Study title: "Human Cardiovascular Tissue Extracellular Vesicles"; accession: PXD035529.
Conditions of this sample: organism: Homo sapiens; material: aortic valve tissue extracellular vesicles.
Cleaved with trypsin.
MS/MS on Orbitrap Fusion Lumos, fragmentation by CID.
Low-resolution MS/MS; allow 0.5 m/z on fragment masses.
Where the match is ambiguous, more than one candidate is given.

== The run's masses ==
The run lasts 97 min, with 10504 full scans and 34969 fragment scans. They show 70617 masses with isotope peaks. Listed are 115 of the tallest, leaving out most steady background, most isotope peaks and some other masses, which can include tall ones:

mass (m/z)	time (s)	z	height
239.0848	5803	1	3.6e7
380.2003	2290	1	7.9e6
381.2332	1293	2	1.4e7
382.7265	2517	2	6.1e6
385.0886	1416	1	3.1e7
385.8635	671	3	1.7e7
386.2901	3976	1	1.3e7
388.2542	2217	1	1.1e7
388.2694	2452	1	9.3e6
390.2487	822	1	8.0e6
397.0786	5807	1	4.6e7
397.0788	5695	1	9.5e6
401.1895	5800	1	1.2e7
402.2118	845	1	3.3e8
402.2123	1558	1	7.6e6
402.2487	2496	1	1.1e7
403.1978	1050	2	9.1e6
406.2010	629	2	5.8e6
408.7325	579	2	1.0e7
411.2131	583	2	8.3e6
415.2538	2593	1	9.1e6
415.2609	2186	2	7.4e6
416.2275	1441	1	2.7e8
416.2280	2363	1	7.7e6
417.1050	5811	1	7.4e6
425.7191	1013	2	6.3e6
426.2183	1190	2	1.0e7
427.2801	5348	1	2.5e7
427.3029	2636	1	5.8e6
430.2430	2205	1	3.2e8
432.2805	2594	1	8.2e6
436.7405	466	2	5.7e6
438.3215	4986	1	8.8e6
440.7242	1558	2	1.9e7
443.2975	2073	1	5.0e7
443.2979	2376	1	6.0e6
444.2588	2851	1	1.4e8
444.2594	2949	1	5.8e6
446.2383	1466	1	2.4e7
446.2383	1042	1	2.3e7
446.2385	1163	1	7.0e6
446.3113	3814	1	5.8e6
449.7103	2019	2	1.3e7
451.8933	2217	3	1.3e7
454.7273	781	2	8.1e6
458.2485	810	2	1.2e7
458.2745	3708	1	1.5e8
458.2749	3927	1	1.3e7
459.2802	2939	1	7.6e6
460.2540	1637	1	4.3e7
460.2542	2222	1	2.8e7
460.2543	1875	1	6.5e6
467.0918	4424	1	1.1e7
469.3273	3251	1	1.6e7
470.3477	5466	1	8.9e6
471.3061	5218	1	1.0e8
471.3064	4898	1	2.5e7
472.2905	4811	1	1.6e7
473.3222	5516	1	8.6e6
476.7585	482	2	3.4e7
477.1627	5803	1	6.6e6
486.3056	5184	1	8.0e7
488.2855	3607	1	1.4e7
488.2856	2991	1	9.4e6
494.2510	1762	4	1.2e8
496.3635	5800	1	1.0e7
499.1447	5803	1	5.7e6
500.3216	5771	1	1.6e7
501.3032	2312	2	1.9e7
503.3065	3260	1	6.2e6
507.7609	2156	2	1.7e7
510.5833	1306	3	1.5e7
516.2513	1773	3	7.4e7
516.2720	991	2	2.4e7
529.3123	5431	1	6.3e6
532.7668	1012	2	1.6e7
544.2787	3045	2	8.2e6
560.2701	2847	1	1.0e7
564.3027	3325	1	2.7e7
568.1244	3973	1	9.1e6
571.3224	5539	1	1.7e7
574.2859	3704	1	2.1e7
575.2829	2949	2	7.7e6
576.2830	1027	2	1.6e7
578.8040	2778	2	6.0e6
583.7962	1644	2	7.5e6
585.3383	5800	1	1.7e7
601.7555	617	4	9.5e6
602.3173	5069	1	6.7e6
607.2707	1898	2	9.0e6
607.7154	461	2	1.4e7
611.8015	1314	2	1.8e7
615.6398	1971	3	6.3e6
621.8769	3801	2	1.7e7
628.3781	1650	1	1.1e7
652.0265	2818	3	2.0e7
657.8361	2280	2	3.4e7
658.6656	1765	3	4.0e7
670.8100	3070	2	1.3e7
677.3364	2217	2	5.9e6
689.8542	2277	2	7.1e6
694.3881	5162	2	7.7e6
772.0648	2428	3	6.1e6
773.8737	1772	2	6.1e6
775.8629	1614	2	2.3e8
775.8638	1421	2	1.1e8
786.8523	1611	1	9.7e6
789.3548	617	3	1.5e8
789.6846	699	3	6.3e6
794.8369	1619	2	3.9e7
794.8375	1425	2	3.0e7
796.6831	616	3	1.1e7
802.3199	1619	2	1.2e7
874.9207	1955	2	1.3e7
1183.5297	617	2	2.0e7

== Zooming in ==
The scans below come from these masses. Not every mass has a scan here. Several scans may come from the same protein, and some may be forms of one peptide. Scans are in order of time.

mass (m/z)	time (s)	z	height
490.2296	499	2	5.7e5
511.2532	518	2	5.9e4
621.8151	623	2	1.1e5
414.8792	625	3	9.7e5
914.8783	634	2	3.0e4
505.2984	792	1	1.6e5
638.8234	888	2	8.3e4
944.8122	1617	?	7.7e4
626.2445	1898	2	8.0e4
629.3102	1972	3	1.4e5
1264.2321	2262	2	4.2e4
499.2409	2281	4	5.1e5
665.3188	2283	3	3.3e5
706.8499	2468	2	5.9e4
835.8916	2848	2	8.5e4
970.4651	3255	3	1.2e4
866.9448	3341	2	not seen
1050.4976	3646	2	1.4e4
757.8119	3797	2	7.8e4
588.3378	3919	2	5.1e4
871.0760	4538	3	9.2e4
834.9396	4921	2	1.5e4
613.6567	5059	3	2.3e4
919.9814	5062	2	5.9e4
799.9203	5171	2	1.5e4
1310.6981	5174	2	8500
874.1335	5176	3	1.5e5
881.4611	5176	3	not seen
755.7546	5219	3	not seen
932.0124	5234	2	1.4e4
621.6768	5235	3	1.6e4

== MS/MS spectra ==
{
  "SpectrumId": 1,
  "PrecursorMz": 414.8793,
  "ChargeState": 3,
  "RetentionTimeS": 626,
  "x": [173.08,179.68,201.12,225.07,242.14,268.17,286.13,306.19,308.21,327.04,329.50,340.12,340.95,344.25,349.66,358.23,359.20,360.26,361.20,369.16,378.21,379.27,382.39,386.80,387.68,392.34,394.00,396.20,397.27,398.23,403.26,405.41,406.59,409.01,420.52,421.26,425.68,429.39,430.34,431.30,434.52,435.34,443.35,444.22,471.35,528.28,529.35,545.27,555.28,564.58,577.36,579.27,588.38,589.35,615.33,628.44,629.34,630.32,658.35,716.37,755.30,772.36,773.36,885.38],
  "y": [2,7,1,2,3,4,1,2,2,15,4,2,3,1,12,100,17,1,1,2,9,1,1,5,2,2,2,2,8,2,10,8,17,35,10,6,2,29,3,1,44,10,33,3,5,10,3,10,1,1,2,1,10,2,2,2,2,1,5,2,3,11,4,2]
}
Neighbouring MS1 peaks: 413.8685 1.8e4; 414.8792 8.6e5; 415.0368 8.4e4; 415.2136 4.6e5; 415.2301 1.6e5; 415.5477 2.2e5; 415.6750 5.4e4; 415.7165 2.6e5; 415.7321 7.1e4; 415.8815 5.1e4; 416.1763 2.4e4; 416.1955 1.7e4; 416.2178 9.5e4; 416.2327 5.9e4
Peak labels:
358.23 → y3 +PNK
179.68 → y3(2+)
471.35 → y4 +I
528.28 → y5 +G
615.33 → y6 +S
308.21 → y6(2+)
628.44 → b6
772.36 → b8 +SG
386.80 → b8(2+)
443.35 → b9(2+) +I
340.12 → y3-H2O
755.30 → b8-NH3
434.52 → b9-H2O(2+)
349.66 → b7-NH3(2+) or b7-H2O(2+)
409.01 → precursor-H2O(3+)
359.20 → y3+i
529.35 → y5+i
773.36 → b8+i
Assignment: GGVHYNSGIPNK (90%)

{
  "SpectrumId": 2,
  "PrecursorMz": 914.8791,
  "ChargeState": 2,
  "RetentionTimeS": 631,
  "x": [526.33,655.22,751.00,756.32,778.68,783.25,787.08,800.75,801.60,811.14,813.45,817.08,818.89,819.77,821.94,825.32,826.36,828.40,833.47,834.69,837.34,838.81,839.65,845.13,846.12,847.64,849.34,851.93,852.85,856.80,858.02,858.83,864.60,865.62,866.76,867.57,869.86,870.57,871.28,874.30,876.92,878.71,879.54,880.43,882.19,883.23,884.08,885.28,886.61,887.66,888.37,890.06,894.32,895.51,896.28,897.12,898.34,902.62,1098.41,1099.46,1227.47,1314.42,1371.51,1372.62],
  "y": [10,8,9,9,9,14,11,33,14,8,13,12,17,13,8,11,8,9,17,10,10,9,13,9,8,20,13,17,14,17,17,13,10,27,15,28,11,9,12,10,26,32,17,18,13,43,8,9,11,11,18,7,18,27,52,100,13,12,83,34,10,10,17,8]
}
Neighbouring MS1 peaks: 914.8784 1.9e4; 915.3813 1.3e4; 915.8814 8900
Peak labels:
526.33 → y5
655.22 → y6 +E
756.32 → y7 +T
813.45 → y8 +G
1098.41 → y11 +PTS
1227.47 → y12 +E
1314.42 → y13 +S
1371.51 → y14 +G
751.00 → y15(2+) +E
828.40 → b8
1099.46 → y11+i
1372.62 → y14+i
Assignment: EQAEGSEPTSGTEGPEHS (90%)

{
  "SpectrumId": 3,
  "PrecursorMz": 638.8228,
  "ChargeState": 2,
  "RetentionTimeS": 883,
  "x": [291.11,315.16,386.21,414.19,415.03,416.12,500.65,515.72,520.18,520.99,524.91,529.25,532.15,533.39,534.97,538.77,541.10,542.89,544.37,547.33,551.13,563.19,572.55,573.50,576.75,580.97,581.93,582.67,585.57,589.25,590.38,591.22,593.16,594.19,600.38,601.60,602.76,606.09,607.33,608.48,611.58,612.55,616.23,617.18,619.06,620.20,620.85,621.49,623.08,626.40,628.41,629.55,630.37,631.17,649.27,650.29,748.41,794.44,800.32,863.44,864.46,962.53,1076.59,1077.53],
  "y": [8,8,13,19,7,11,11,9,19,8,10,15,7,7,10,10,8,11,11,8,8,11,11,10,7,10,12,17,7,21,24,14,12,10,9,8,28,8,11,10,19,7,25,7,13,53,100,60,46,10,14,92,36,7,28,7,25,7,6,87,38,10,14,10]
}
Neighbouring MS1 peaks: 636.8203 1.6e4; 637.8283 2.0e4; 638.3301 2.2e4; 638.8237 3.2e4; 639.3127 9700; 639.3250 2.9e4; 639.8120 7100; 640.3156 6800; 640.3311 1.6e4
Peak labels:
291.11 → y3 +SGK
520.18 → y5 +TQ
649.27 → y6 +E
748.41 → y7 +V
863.44 → y8 +D
962.53 → y9 +V
1076.59 → y10 +N
538.77 → y10(2+)
315.16 → b3 +ISN
414.19 → b4 +V
529.25 → b5 +D
628.41 → b6 +V
386.21 → a4
629.55 → precursor-H2O(2+)
415.03 → b4+i
520.99 → y5+i
650.29 → y6+i
864.46 → y8+i
1077.53 → y10+i
Assignment: ISNVDVETQSGK (99%)

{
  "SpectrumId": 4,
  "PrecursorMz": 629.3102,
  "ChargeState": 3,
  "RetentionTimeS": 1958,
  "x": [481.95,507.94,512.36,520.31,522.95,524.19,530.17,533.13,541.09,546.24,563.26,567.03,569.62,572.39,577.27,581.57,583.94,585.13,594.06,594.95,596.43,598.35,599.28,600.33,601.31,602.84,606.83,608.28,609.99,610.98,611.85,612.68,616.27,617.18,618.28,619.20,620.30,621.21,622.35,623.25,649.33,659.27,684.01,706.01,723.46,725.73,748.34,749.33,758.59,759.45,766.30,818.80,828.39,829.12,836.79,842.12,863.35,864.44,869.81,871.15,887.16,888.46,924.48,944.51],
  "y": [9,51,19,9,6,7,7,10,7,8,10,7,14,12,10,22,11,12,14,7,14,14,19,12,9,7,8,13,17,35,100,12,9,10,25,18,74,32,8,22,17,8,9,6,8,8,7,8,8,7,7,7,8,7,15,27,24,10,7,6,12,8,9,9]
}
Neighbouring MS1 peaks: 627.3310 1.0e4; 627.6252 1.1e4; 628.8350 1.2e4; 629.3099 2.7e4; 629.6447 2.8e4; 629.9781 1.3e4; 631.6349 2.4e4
Relative to scan 3, the neutral mass is about 609.28 Da heavier. Shared peaks include scan 3's y5, y6, y7 and y8. Shifted by that mass: scan 3's b3 to 924.48 (b8 here).
Peak labels:
520.31 → y5
649.33 → y6 +E
748.34 → y7 +V
863.35 → y8 +D
481.95 → y9(2+) +V
723.46 → b6
924.48 → b8 +SN
512.36 → b9(2+) +V
684.01 → b12(2+) +DVE
842.12 → b15(2+) +TQS
864.44 → y8+i
Assignment: HELTEISNVDVETQSGK (99%)

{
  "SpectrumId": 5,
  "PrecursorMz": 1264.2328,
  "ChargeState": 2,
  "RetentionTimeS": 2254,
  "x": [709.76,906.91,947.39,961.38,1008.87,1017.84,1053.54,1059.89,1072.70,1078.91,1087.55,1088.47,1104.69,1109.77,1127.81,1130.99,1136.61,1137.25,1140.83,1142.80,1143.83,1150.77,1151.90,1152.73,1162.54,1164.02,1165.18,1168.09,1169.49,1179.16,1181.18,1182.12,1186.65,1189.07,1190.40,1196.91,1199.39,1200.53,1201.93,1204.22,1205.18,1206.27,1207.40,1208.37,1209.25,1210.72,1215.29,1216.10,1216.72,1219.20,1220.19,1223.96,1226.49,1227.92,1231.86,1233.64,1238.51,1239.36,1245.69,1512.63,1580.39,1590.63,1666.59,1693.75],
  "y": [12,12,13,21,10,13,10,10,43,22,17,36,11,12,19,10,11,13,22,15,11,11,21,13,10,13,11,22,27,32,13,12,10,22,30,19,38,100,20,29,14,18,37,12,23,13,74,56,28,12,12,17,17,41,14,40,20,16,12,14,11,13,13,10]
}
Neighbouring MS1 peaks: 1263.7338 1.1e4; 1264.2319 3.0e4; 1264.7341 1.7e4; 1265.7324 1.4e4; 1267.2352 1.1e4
Peak labels: nothing assigned
Assignment: no peptide assigned

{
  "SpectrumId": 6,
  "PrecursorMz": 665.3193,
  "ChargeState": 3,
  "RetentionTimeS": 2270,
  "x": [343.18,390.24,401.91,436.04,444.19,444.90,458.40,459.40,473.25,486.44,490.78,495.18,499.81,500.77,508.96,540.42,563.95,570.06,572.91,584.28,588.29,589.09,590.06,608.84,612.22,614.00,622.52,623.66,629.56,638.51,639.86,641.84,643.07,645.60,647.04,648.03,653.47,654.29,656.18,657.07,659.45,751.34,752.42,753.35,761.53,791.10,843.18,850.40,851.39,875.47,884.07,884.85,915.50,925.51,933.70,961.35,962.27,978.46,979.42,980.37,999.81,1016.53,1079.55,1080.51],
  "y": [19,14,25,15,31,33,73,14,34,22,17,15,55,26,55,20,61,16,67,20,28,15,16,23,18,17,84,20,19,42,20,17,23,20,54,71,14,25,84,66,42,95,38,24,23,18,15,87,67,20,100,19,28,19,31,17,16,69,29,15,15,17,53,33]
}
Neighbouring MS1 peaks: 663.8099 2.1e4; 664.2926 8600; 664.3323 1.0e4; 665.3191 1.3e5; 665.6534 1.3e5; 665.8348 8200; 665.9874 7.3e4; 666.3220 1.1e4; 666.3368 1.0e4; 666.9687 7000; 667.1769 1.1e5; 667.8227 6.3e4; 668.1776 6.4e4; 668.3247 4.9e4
Peak labels:
473.25 → y3 +YYK
588.29 → y4 +D
751.34 → y5 +Y
850.40 → y6 +V
978.46 → y7 +Q
1079.55 → y8 +T
540.42 → y8(2+)
654.29 → y10(2+) +NL
791.10 → y12(2+) +HH
884.07 → y14(2+) +DA
933.70 → y15(2+) +V
343.18 → b4
401.91 → b8(2+)
458.40 → b9(2+) +L
1016.53 → b10 +T
508.96 → b10(2+)
572.91 → b11(2+) +Q
622.52 → b12(2+) +V
761.53 → b14(2+) +YD
843.18 → b15(2+) +Y
915.50 → b9 or b16-H2O(2+)
659.45 → precursor-H2O(3+)
752.42 → y5+i
979.42 → y7+i
1080.51 → y8+i
Assignment: AGVDAHHNLTQVYDYYK (99%)

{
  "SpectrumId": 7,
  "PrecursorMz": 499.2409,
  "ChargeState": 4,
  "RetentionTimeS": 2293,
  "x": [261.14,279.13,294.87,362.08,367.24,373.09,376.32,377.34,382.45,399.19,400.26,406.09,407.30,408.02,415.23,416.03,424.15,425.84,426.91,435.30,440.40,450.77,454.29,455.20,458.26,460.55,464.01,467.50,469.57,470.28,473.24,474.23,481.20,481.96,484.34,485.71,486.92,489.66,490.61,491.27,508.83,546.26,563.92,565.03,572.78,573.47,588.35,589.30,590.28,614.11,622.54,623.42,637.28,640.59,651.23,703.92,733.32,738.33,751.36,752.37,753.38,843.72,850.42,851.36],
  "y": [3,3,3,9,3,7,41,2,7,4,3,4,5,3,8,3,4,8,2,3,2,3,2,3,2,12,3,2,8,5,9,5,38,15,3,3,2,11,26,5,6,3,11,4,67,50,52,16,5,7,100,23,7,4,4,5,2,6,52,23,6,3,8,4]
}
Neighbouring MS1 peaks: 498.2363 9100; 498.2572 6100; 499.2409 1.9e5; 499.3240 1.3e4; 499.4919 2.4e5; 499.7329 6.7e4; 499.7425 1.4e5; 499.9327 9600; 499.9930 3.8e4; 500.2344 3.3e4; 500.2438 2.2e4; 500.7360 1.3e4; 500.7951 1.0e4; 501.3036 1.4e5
Same neutral mass as scan 6, at another charge and at about the same time. Recurring here: scan 6's b11(2+), b12(2+), y3, y4, y5 and y6.
Peak labels:
473.24 → y3 +YYK
588.35 → y4 +D
751.36 → y5 +Y
376.32 → y5(2+)
850.42 → y6 +V
425.84 → y6(2+)
489.66 → y7(2+) +Q
572.78 → b11(2+)
622.54 → b12(2+) +V
415.23 → b12(3+)
563.92 → b11-H2O(2+)
589.30 → y4+i
752.37 → y5+i
851.36 → y6+i
Assignment: AGVDAHHNLTQVYDYYK (99%)

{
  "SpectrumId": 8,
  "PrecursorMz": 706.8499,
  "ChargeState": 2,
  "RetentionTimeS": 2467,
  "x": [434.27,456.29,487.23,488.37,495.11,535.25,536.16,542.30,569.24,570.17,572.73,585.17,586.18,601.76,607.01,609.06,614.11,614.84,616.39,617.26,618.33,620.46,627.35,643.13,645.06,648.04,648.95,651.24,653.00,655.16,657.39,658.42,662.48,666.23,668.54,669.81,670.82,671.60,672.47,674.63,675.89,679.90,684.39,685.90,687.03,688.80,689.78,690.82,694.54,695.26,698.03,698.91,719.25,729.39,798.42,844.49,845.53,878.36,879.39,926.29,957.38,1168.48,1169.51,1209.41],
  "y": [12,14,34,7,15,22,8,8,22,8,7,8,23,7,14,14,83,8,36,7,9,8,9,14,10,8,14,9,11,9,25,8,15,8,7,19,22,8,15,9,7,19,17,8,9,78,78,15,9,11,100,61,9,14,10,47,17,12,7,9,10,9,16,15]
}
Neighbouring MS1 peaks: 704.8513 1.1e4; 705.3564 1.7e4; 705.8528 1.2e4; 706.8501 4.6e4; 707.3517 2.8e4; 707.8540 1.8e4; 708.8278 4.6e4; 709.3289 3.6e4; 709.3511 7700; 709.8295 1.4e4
Peak labels:
487.23 → y5
616.39 → y6 +E
729.39 → y7 +I
844.49 → y8 +D
957.38 → y9 +I
1169.51 → y11 +PD
585.17 → y11(2+)
614.11 → y12(2+) +G
657.39 → y13(2+) +S
456.29 → b5
569.24 → b6 +I
684.39 → b7 +D
926.29 → b9 +IE
1209.41 → b12 +GPE
666.23 → b7-H2O
698.03 → precursor-H2O(2+)
488.37 → y5+i
570.17 → b6+i
617.26 → y6+i
845.53 → y8+i
Assignment: VSGPDIDIEGPEGK (99%)

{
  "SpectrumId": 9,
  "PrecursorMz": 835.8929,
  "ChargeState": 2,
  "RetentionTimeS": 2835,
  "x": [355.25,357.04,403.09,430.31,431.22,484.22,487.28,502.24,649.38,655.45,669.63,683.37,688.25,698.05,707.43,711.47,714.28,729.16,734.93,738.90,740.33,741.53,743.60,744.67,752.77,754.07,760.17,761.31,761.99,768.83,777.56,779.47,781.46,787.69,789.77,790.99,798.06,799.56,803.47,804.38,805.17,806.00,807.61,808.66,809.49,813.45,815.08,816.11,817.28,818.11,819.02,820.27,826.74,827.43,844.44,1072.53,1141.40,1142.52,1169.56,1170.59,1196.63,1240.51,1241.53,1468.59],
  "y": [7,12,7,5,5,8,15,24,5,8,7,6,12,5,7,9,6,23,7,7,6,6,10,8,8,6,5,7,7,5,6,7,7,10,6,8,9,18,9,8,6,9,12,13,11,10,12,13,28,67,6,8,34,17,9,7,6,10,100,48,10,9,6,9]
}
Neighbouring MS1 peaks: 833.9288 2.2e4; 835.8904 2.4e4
Peak labels:
430.31 → y4
487.28 → y5 +G
844.44 → y8 +DIE
1072.53 → y10 +DL
1169.56 → y11 +P
1240.51 → y12 +A
431.22 → b4
502.24 → b5 +A
714.28 → b7 +PD
1241.53 → b12
484.22 → b5-H2O
826.74 → precursor-H2O(2+)
1170.59 → y11+i
Assignment: VDTDAPDLDIEGPEGK (99%)

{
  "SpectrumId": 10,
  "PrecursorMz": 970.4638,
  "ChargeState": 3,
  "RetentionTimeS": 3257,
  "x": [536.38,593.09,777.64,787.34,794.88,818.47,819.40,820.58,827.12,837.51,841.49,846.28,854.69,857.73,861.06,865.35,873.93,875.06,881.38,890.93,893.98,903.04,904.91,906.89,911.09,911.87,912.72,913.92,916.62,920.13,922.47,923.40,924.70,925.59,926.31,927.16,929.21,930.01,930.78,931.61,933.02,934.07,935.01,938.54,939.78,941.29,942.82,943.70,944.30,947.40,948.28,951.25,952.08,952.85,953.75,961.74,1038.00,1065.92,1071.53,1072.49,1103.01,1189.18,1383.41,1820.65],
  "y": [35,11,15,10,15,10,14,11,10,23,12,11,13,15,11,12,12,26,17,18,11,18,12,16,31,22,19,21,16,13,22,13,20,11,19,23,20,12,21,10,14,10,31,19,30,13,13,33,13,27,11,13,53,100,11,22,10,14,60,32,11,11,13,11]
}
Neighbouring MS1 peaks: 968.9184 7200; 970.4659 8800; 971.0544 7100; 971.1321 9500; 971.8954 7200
Peak labels:
1071.53 → y10
536.38 → y10(2+)
593.09 → y11(2+) +L
794.88 → y15(2+)
881.38 → y17(2+) +TA
938.54 → y18(2+) +D
846.28 → b8
947.40 → b9 +T
920.13 → b18(2+)
911.09 → b18-H2O(2+)
1103.01 → b22-H2O(2+)
948.28 → b9+i
1072.49 → y10+i
Assignment: ALTEDSTQTSDTATN(+0.98)STLPSAEVELQAK (80%)

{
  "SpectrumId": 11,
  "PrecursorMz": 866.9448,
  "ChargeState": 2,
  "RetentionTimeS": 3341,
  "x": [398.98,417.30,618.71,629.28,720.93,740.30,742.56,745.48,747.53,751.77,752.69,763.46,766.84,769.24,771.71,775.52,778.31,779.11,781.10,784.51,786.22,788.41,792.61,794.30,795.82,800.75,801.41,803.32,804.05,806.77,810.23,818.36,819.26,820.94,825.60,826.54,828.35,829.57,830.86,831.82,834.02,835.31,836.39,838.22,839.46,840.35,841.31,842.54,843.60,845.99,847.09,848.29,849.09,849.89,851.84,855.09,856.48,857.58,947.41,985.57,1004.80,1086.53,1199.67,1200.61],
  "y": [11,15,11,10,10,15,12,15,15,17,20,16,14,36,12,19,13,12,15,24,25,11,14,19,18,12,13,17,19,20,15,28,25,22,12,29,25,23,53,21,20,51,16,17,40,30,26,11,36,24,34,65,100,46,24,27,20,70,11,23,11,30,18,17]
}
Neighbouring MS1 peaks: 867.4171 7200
Peak labels:
417.30 → y3 +Q(+0.98)LR
769.24 → y7
856.48 → y8 +S
985.57 → y9 +E
1086.53 → y10 +T
1199.67 → y11 +I
766.84 → y14(2+) +SM(+15.99)V
629.28 → b6-H2O
857.58 → precursor-H2O(2+)
Assignment: EASM(+15.99)VITESPAALQ(+0.98)LR (75%)

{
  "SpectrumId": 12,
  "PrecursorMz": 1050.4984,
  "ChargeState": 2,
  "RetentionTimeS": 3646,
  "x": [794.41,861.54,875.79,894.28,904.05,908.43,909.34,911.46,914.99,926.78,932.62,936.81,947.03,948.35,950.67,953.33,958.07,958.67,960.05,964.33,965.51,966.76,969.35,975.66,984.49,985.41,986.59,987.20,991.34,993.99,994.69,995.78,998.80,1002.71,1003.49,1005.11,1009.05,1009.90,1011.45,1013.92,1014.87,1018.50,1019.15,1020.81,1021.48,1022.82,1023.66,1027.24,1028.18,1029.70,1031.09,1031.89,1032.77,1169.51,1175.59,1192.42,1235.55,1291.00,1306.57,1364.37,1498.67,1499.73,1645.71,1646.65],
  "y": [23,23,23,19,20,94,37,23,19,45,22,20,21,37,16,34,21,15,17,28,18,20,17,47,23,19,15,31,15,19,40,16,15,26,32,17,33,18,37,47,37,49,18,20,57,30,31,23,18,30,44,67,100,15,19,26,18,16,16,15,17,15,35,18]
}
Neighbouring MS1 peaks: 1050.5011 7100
Peak labels:
794.41 → y8
908.43 → y9 +N
1021.48 → y10 +I
1498.67 → y14
1645.71 → y15 +F
932.62 → b9
1192.42 → b11 +FI
1306.57 → b12 +N
1175.59 → b11-NH3
909.34 → y9+i
1499.73 → y14+i
1646.65 → y15+i
Assignment: AAQALFNDTFINGDSATESK (90%)

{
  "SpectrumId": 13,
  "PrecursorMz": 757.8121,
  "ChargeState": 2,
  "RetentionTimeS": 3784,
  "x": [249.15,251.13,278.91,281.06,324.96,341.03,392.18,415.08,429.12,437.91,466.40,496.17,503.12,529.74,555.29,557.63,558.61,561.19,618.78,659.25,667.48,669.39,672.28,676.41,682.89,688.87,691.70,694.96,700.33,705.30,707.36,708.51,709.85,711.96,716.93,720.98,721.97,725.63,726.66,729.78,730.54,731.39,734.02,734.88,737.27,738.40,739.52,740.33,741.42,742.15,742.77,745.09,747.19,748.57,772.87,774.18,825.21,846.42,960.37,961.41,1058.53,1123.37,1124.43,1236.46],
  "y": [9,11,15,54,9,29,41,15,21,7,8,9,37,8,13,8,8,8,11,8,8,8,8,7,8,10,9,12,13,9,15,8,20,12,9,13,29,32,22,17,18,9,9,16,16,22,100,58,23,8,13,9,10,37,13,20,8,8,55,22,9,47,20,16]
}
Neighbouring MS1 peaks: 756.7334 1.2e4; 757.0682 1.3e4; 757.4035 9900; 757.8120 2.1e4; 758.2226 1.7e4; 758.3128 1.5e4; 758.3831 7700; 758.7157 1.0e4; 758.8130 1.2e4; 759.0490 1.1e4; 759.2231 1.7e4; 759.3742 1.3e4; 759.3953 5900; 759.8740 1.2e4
Peak labels:
496.17 → y4
659.25 → y5 +Y
774.18 → y6 +D
960.37 → y7 +W
1123.37 → y8 +Y
1236.46 → y9 +L
618.78 → y9(2+)
700.33 → y10(2+) +Y
392.18 → b3 +DYL
555.29 → b4 +Y
251.13 → a2
748.57 → precursor-H2O(2+)
961.41 → y7+i
1124.43 → y8+i
Assignment: DYLYWDYSM(+15.99)DK (99%)

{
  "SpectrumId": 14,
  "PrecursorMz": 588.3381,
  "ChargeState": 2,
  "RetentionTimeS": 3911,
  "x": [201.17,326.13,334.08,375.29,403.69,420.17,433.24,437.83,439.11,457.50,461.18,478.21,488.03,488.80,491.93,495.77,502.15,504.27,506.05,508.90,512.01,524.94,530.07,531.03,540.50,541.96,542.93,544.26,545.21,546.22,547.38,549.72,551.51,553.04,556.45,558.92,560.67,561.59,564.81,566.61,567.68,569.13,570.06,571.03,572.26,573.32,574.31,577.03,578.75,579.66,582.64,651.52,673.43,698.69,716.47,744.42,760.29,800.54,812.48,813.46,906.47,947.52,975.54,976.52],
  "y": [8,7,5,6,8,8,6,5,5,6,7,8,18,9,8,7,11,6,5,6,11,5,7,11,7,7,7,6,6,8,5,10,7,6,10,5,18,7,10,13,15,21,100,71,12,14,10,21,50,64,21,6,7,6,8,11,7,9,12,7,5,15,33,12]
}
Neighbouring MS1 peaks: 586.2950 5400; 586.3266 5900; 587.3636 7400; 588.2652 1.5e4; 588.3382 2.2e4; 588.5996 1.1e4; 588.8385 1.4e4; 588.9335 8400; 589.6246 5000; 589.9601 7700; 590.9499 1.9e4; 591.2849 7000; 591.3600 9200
Peak labels:
375.29 → y3 +DIK
812.48 → y7
975.54 → y8 +Y
201.17 → b2 +SI
478.21 → b4 +YN
461.18 → b4-NH3
573.32 → b5-H2O
579.66 → precursor-H2O(2+)
813.46 → y7+i
976.52 → y8+i
Assignment: SIYNLPIDIK (99%)

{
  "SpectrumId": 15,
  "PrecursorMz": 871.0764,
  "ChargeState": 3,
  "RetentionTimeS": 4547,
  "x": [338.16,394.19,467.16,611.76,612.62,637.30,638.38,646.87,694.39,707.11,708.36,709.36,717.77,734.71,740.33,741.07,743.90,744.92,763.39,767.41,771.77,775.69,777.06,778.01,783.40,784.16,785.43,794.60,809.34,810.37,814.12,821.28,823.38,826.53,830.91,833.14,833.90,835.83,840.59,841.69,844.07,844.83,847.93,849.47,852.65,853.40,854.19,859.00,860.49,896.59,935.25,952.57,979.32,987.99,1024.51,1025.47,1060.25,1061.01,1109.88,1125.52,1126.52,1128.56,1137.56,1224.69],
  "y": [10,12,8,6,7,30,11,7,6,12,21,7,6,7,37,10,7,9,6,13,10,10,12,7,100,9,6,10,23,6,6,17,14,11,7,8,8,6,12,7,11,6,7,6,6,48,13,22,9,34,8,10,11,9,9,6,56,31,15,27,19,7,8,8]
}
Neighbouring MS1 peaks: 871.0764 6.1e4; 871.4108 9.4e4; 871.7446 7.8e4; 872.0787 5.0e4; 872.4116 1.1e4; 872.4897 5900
Peak labels:
338.16 → y2 +YR
467.16 → y3 +E
637.30 → y5 +GL
708.36 → y6 +A
809.34 → y7 +T
1024.51 → y9 +QS
1125.52 → y10 +T
1224.69 → y11 +V
767.41 → y14(2+) +THA
1060.25 → y19(2+)
707.11 → y19(3+)
1109.88 → y20(2+) +V
740.33 → y20(3+)
783.40 → y21(3+) +E
394.19 → b3 +C(+47.98)LE
694.39 → b12(2+)
743.90 → b13(2+) +V
794.60 → b14(2+) +T
952.57 → b17(2+) +QST
987.99 → b18(2+) +A
1137.56 → b21(2+) +GLE
849.47 → b15-H2O(2+)
1128.56 → b21-H2O(2+)
896.59 → y8 or y16-H2O(2+)
638.38 → y5+i
709.36 → y6+i
810.37 → y7+i
1025.47 → y9+i
1126.52 → y10+i
Assignment: C(+47.98)LEVTAHEFTHAVTQSTAGLEYR (85%)

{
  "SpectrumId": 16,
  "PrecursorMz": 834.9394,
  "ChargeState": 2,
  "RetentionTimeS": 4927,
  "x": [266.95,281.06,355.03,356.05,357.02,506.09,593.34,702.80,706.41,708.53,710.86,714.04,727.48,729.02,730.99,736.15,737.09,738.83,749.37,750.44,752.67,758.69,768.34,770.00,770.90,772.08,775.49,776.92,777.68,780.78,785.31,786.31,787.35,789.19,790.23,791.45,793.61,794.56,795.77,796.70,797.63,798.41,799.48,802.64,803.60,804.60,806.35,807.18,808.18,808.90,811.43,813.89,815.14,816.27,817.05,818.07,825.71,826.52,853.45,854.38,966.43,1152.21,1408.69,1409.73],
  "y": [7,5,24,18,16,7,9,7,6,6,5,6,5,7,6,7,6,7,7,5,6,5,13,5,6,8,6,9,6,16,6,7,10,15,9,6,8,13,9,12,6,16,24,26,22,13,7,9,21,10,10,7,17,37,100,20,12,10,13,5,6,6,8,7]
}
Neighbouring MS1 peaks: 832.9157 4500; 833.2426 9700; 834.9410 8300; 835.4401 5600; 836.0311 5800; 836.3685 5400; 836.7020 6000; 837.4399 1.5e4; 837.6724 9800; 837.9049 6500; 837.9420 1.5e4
Peak labels:
593.34 → y5
706.41 → y6 +I
853.45 → y7 +F
966.43 → y8 +I
1408.69 → y12
816.27 → b7
798.41 → b7-H2O
799.48 → b7-NH3
825.71 → precursor-H2O(2+)
854.38 → y7+i
1409.73 → y12+i
Assignment: LM(+15.99)NTNLIFIMVESK (90%)

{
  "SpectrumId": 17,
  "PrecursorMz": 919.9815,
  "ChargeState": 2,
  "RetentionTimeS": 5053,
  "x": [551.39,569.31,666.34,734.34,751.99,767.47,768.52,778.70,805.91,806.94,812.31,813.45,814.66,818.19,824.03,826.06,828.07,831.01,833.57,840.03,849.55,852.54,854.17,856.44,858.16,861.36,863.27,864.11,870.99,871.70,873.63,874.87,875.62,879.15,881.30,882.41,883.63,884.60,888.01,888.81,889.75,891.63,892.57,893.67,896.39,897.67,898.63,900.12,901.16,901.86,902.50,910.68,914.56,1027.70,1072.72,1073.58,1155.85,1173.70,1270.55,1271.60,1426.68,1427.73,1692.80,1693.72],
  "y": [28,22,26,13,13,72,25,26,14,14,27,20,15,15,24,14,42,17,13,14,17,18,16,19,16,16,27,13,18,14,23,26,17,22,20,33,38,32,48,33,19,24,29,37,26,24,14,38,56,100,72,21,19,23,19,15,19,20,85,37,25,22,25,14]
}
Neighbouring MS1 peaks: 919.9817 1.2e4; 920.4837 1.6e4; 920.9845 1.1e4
Peak labels:
767.47 → y6
914.56 → y7 +F
1270.55 → y10 +DQL
1426.68 → y12 +GV
828.07 → y14(2+) +VE
569.31 → b6
812.31 → b8 +DQ
1173.70 → b11 +LFT
1692.80 → b15
896.39 → y7-H2O
551.39 → y4 or b6-H2O
666.34 → y5 or b7-H2O
768.52 → y6+i
1271.60 → y10+i
1427.73 → y12+i
1693.72 → b15+i
Assignment: ALVEGVDQLFTDYQIK (99%)

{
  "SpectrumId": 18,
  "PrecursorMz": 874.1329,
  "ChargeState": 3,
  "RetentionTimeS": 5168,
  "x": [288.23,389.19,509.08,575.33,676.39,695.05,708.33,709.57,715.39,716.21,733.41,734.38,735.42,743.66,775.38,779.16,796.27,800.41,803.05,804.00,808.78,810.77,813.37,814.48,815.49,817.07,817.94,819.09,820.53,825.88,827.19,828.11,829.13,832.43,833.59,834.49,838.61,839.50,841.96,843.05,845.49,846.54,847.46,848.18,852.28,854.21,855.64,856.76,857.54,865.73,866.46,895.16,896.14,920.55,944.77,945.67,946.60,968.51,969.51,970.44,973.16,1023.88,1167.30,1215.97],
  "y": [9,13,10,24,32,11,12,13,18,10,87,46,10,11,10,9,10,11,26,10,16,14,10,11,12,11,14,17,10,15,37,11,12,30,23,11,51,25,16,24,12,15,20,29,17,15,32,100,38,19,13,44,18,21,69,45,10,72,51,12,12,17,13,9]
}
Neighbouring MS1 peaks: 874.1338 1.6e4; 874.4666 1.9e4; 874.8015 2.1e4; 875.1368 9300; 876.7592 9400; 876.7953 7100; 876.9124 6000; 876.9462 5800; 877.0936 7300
Peak labels:
288.23 → y2 +LR
389.19 → y3 +T
575.33 → y5 +DA
676.39 → y6 +T
733.41 → y7 +G
832.43 → y8 +V
827.19 → y16(2+)
968.51 → b10
803.05 → b16(2+)
838.61 → b17(2+) +A
895.16 → b18(2+) +L
944.77 → b19(2+) +V
973.16 → b20(2+) +G
1023.88 → b21(2+) +T
1167.30 → b24(2+) +DAT
715.39 → y7-H2O
814.48 → y8-H2O
815.49 → y8-NH3
695.05 → b14-H2O(2+)
716.21 → y7-H2O+i
734.38 → y7+i
969.51 → b10+i
Assignment: SPTGAVEVQVPEDPVVALVGTDATLR (90%)

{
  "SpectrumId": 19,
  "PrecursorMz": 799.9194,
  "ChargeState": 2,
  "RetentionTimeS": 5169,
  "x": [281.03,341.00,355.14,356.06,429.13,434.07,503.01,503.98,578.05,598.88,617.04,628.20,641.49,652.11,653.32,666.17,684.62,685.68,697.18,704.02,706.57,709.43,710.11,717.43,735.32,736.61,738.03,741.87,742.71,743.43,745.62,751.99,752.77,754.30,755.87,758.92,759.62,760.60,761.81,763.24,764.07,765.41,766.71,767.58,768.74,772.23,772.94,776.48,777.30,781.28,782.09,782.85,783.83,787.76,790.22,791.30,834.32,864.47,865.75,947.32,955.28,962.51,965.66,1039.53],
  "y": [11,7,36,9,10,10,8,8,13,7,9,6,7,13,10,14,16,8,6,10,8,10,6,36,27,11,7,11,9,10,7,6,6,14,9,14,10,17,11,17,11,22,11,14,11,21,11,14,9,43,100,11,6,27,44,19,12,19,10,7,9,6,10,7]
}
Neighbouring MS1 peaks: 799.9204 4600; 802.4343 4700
Peak labels:
735.32 → y7
834.32 → y8 +V
765.41 → b6
864.47 → b7 +V
965.66 → b8 +T
Assignment: LLVYYIVTGEQTAE (30%)

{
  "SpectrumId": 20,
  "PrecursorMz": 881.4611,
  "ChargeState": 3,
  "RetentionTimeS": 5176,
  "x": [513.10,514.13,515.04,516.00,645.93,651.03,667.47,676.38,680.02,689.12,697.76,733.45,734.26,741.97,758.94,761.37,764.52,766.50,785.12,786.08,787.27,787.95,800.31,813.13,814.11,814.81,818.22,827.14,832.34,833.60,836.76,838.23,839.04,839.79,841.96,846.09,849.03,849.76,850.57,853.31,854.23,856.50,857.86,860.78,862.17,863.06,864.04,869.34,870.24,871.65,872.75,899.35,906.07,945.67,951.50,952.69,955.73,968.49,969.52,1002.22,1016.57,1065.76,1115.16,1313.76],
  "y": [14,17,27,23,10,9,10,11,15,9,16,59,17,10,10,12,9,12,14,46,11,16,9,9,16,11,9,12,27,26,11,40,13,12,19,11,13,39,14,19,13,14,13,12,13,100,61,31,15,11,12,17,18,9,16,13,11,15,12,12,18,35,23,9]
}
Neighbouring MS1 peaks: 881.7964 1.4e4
Peak labels:
676.38 → y6
733.45 → y7 +G
832.34 → y8 +V
945.67 → y9 +L
1016.57 → y10 +A
838.23 → y16(2+)
1065.76 → y20(2+)
1115.16 → y21(2+) +V
513.10 → b6
869.34 → b9 +EVQ
968.49 → b10 +V
764.52 → b15(2+)
814.11 → b16(2+) +V
849.76 → b17(2+) +A
906.07 → b18(2+) +L
955.73 → b19(2+) +V
951.50 → y18(2+) or b10-NH3
734.26 → y7+i
870.24 → b9+i
Assignment: SPTGAVEVQVPEDPVVALVGTDATLR with a sodium ion in place of a proton (+21.982 Da) (unlocalised) (40%)

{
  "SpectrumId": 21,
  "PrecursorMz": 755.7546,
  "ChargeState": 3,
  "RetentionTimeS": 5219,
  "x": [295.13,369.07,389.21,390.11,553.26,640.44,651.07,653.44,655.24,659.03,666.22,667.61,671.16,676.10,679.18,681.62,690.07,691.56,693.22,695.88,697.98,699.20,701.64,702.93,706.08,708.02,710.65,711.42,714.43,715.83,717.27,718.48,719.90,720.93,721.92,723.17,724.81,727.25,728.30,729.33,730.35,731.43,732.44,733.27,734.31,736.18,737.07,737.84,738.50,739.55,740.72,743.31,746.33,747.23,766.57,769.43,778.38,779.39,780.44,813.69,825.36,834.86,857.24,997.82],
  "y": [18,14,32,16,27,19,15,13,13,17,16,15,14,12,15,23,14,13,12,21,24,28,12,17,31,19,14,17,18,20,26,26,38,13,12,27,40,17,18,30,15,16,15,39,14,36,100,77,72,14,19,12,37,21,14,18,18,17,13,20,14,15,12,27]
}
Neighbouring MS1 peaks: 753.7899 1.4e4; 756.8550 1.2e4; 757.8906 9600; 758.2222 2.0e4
Peak labels:
553.26 → y5
640.44 → y6 +S
769.43 → y7 +E
717.27 → b6
813.69 → b14(2+)
857.24 → b15(2+) +S
997.82 → b18(2+) +PAI
Assignment: ELLDFVPKLDQVVESPAIPR (90%)

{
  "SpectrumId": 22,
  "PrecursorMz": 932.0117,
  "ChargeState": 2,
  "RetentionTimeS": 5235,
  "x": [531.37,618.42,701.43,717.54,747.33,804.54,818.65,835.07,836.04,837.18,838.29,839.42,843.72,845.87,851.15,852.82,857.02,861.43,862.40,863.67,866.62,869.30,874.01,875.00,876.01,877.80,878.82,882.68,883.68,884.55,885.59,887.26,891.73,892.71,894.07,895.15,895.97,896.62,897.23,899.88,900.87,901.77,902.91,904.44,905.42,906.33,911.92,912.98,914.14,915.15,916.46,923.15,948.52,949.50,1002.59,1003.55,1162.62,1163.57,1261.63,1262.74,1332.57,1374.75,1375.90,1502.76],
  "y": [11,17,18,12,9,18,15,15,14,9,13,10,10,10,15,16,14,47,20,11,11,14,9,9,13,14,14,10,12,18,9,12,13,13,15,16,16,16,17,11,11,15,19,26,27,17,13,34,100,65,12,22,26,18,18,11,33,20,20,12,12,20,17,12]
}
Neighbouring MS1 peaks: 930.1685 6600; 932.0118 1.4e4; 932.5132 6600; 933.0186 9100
Peak labels:
531.37 → y5
618.42 → y6 +S
717.54 → y7 +V
804.54 → y8 +S
861.43 → y9 +G
948.52 → y10 +S
1162.62 → y12 +DV
1261.63 → y13 +V
1374.75 → y14 +L
701.43 → b6
1002.59 → b9 +DVS
1332.57 → b13
1502.76 → b15 +GL
923.15 → precursor-H2O(2+)
862.40 → y9+i
949.50 → y10+i
1003.55 → b9+i
1163.57 → y12+i
1262.74 → y13+i
1375.90 → y14+i
Assignment: DM(+15.99)LILVDVSGSVSGLTLK (99%)

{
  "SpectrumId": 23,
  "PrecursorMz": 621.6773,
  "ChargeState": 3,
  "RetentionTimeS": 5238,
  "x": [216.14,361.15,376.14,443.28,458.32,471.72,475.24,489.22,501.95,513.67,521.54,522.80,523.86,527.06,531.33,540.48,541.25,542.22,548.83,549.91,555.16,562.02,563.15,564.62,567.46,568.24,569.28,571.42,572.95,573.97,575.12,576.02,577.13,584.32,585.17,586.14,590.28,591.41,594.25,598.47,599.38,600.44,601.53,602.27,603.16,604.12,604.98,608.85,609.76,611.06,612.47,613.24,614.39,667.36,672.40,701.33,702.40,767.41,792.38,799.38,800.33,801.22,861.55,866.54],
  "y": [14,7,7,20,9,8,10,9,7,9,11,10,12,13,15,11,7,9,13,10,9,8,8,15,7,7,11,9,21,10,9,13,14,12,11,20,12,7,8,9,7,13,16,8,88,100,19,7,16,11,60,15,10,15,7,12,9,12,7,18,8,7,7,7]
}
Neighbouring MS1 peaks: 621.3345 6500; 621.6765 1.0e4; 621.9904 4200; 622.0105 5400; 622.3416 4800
Same neutral mass as scan 22, at another charge and at about the same time. The peaks in common include scan 22's b6, y5 and y9.
Peak labels:
361.15 → y3 +TLK
531.33 → y5 +GL
861.55 → y9
376.14 → b3 +DM(+15.99)L
489.22 → b4 +I
602.27 → b5 +L
701.33 → b6 +V
501.95 → b9(2+) +DVS
584.32 → b5-H2O
Assignment: DM(+15.99)LILVDVSGSVSGLTLK (90%)

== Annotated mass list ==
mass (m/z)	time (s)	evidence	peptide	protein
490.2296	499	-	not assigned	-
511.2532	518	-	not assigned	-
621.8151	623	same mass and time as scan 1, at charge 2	GGVHYNSGIPNK	nprA
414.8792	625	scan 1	GGVHYNSGIPNK	nprA
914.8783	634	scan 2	EQAEGSEPTSGTEGPEHS	PTPRC
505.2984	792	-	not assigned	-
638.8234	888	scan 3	ISNVDVETQSGK	AHNAK
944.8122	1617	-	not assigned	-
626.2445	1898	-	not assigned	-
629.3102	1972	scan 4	HELTEISNVDVETQSGK	AHNAK
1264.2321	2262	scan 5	not assigned	-
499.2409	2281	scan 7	AGVDAHHNLTQVYDYYK	nprA
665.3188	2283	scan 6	AGVDAHHNLTQVYDYYK	nprA
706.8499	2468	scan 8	VSGPDIDIEGPEGK	AHNAK
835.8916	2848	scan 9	VDTDAPDLDIEGPEGK	AHNAK
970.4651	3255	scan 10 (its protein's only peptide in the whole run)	ALTEDSTQTSDTATN(+0.98)STLPSAEVELQAK (uncertain)	FPR1, if the peptide is right (rests on one peptide)
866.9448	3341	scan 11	EASM(+15.99)VITESPAALQ(+0.98)LR (uncertain)	STOM, if the peptide is right
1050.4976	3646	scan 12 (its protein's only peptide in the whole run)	AAQALFNDTFINGDSATESK	Phage capsid protein (A0A4U9RDN9) (rests on one peptide)
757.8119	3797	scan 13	DYLYWDYSM(+15.99)DK	nprA
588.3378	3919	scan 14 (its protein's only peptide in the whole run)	SIYNLPIDIK	Protein of uncharacterized function (DUF2479) (A0A4U9RQE4) (rests on one peptide)
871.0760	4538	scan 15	C(+47.98)LEVTAHEFTHAVTQSTAGLEYR	nprA
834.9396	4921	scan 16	LM(+15.99)NTNLIFIMVESK	CACNA2D1
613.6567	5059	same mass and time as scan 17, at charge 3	ALVEGVDQLFTDYQIK	C5
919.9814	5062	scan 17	ALVEGVDQLFTDYQIK	C5
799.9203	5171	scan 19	LLVYYIVTGEQTAE (only a guess)	C5, if the peptide is right
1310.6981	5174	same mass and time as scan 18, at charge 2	SPTGAVEVQVPEDPVVALVGTDATLR	CD276
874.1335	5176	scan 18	SPTGAVEVQVPEDPVVALVGTDATLR	CD276
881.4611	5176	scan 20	SPTGAVEVQVPEDPVVALVGTDATLR, carrying a sodium ion in place of a proton (+21.982 Da) at an undetermined site (only a guess)	CD276, if the peptide is right
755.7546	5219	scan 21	ELLDFVPKLDQVVESPAIPR	ANK1
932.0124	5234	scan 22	DM(+15.99)LILVDVSGSVSGLTLK	CACNA2D1
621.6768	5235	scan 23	DM(+15.99)LILVDVSGSVSGLTLK	CACNA2D1

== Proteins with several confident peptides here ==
- Scans 1, 6, 7, 13 and 15: 4 peptides of Neutral metalloproteinase (nprA, A0A0S3Q276, Hathewaya histolytica). These scans cover residues 291-307, 358-380 and 438-460 of its 532 residues.
- Scans 3, 4, 8 and 9: 4 peptides of Neuroblast differentiation-associated protein AHNAK (AHNAK, Q09666). These scans cover residues 187-203, 1748-1763 and 2422-2435 of its 5890 residues.
- Scans 16, 22 and 23: 2 peptides of Voltage-dependent calcium channel subunit alpha-2/delta-1 (CACNA2D1, P54289). These scans cover residues 253-270 and 1008-1021 of its 1103 residues.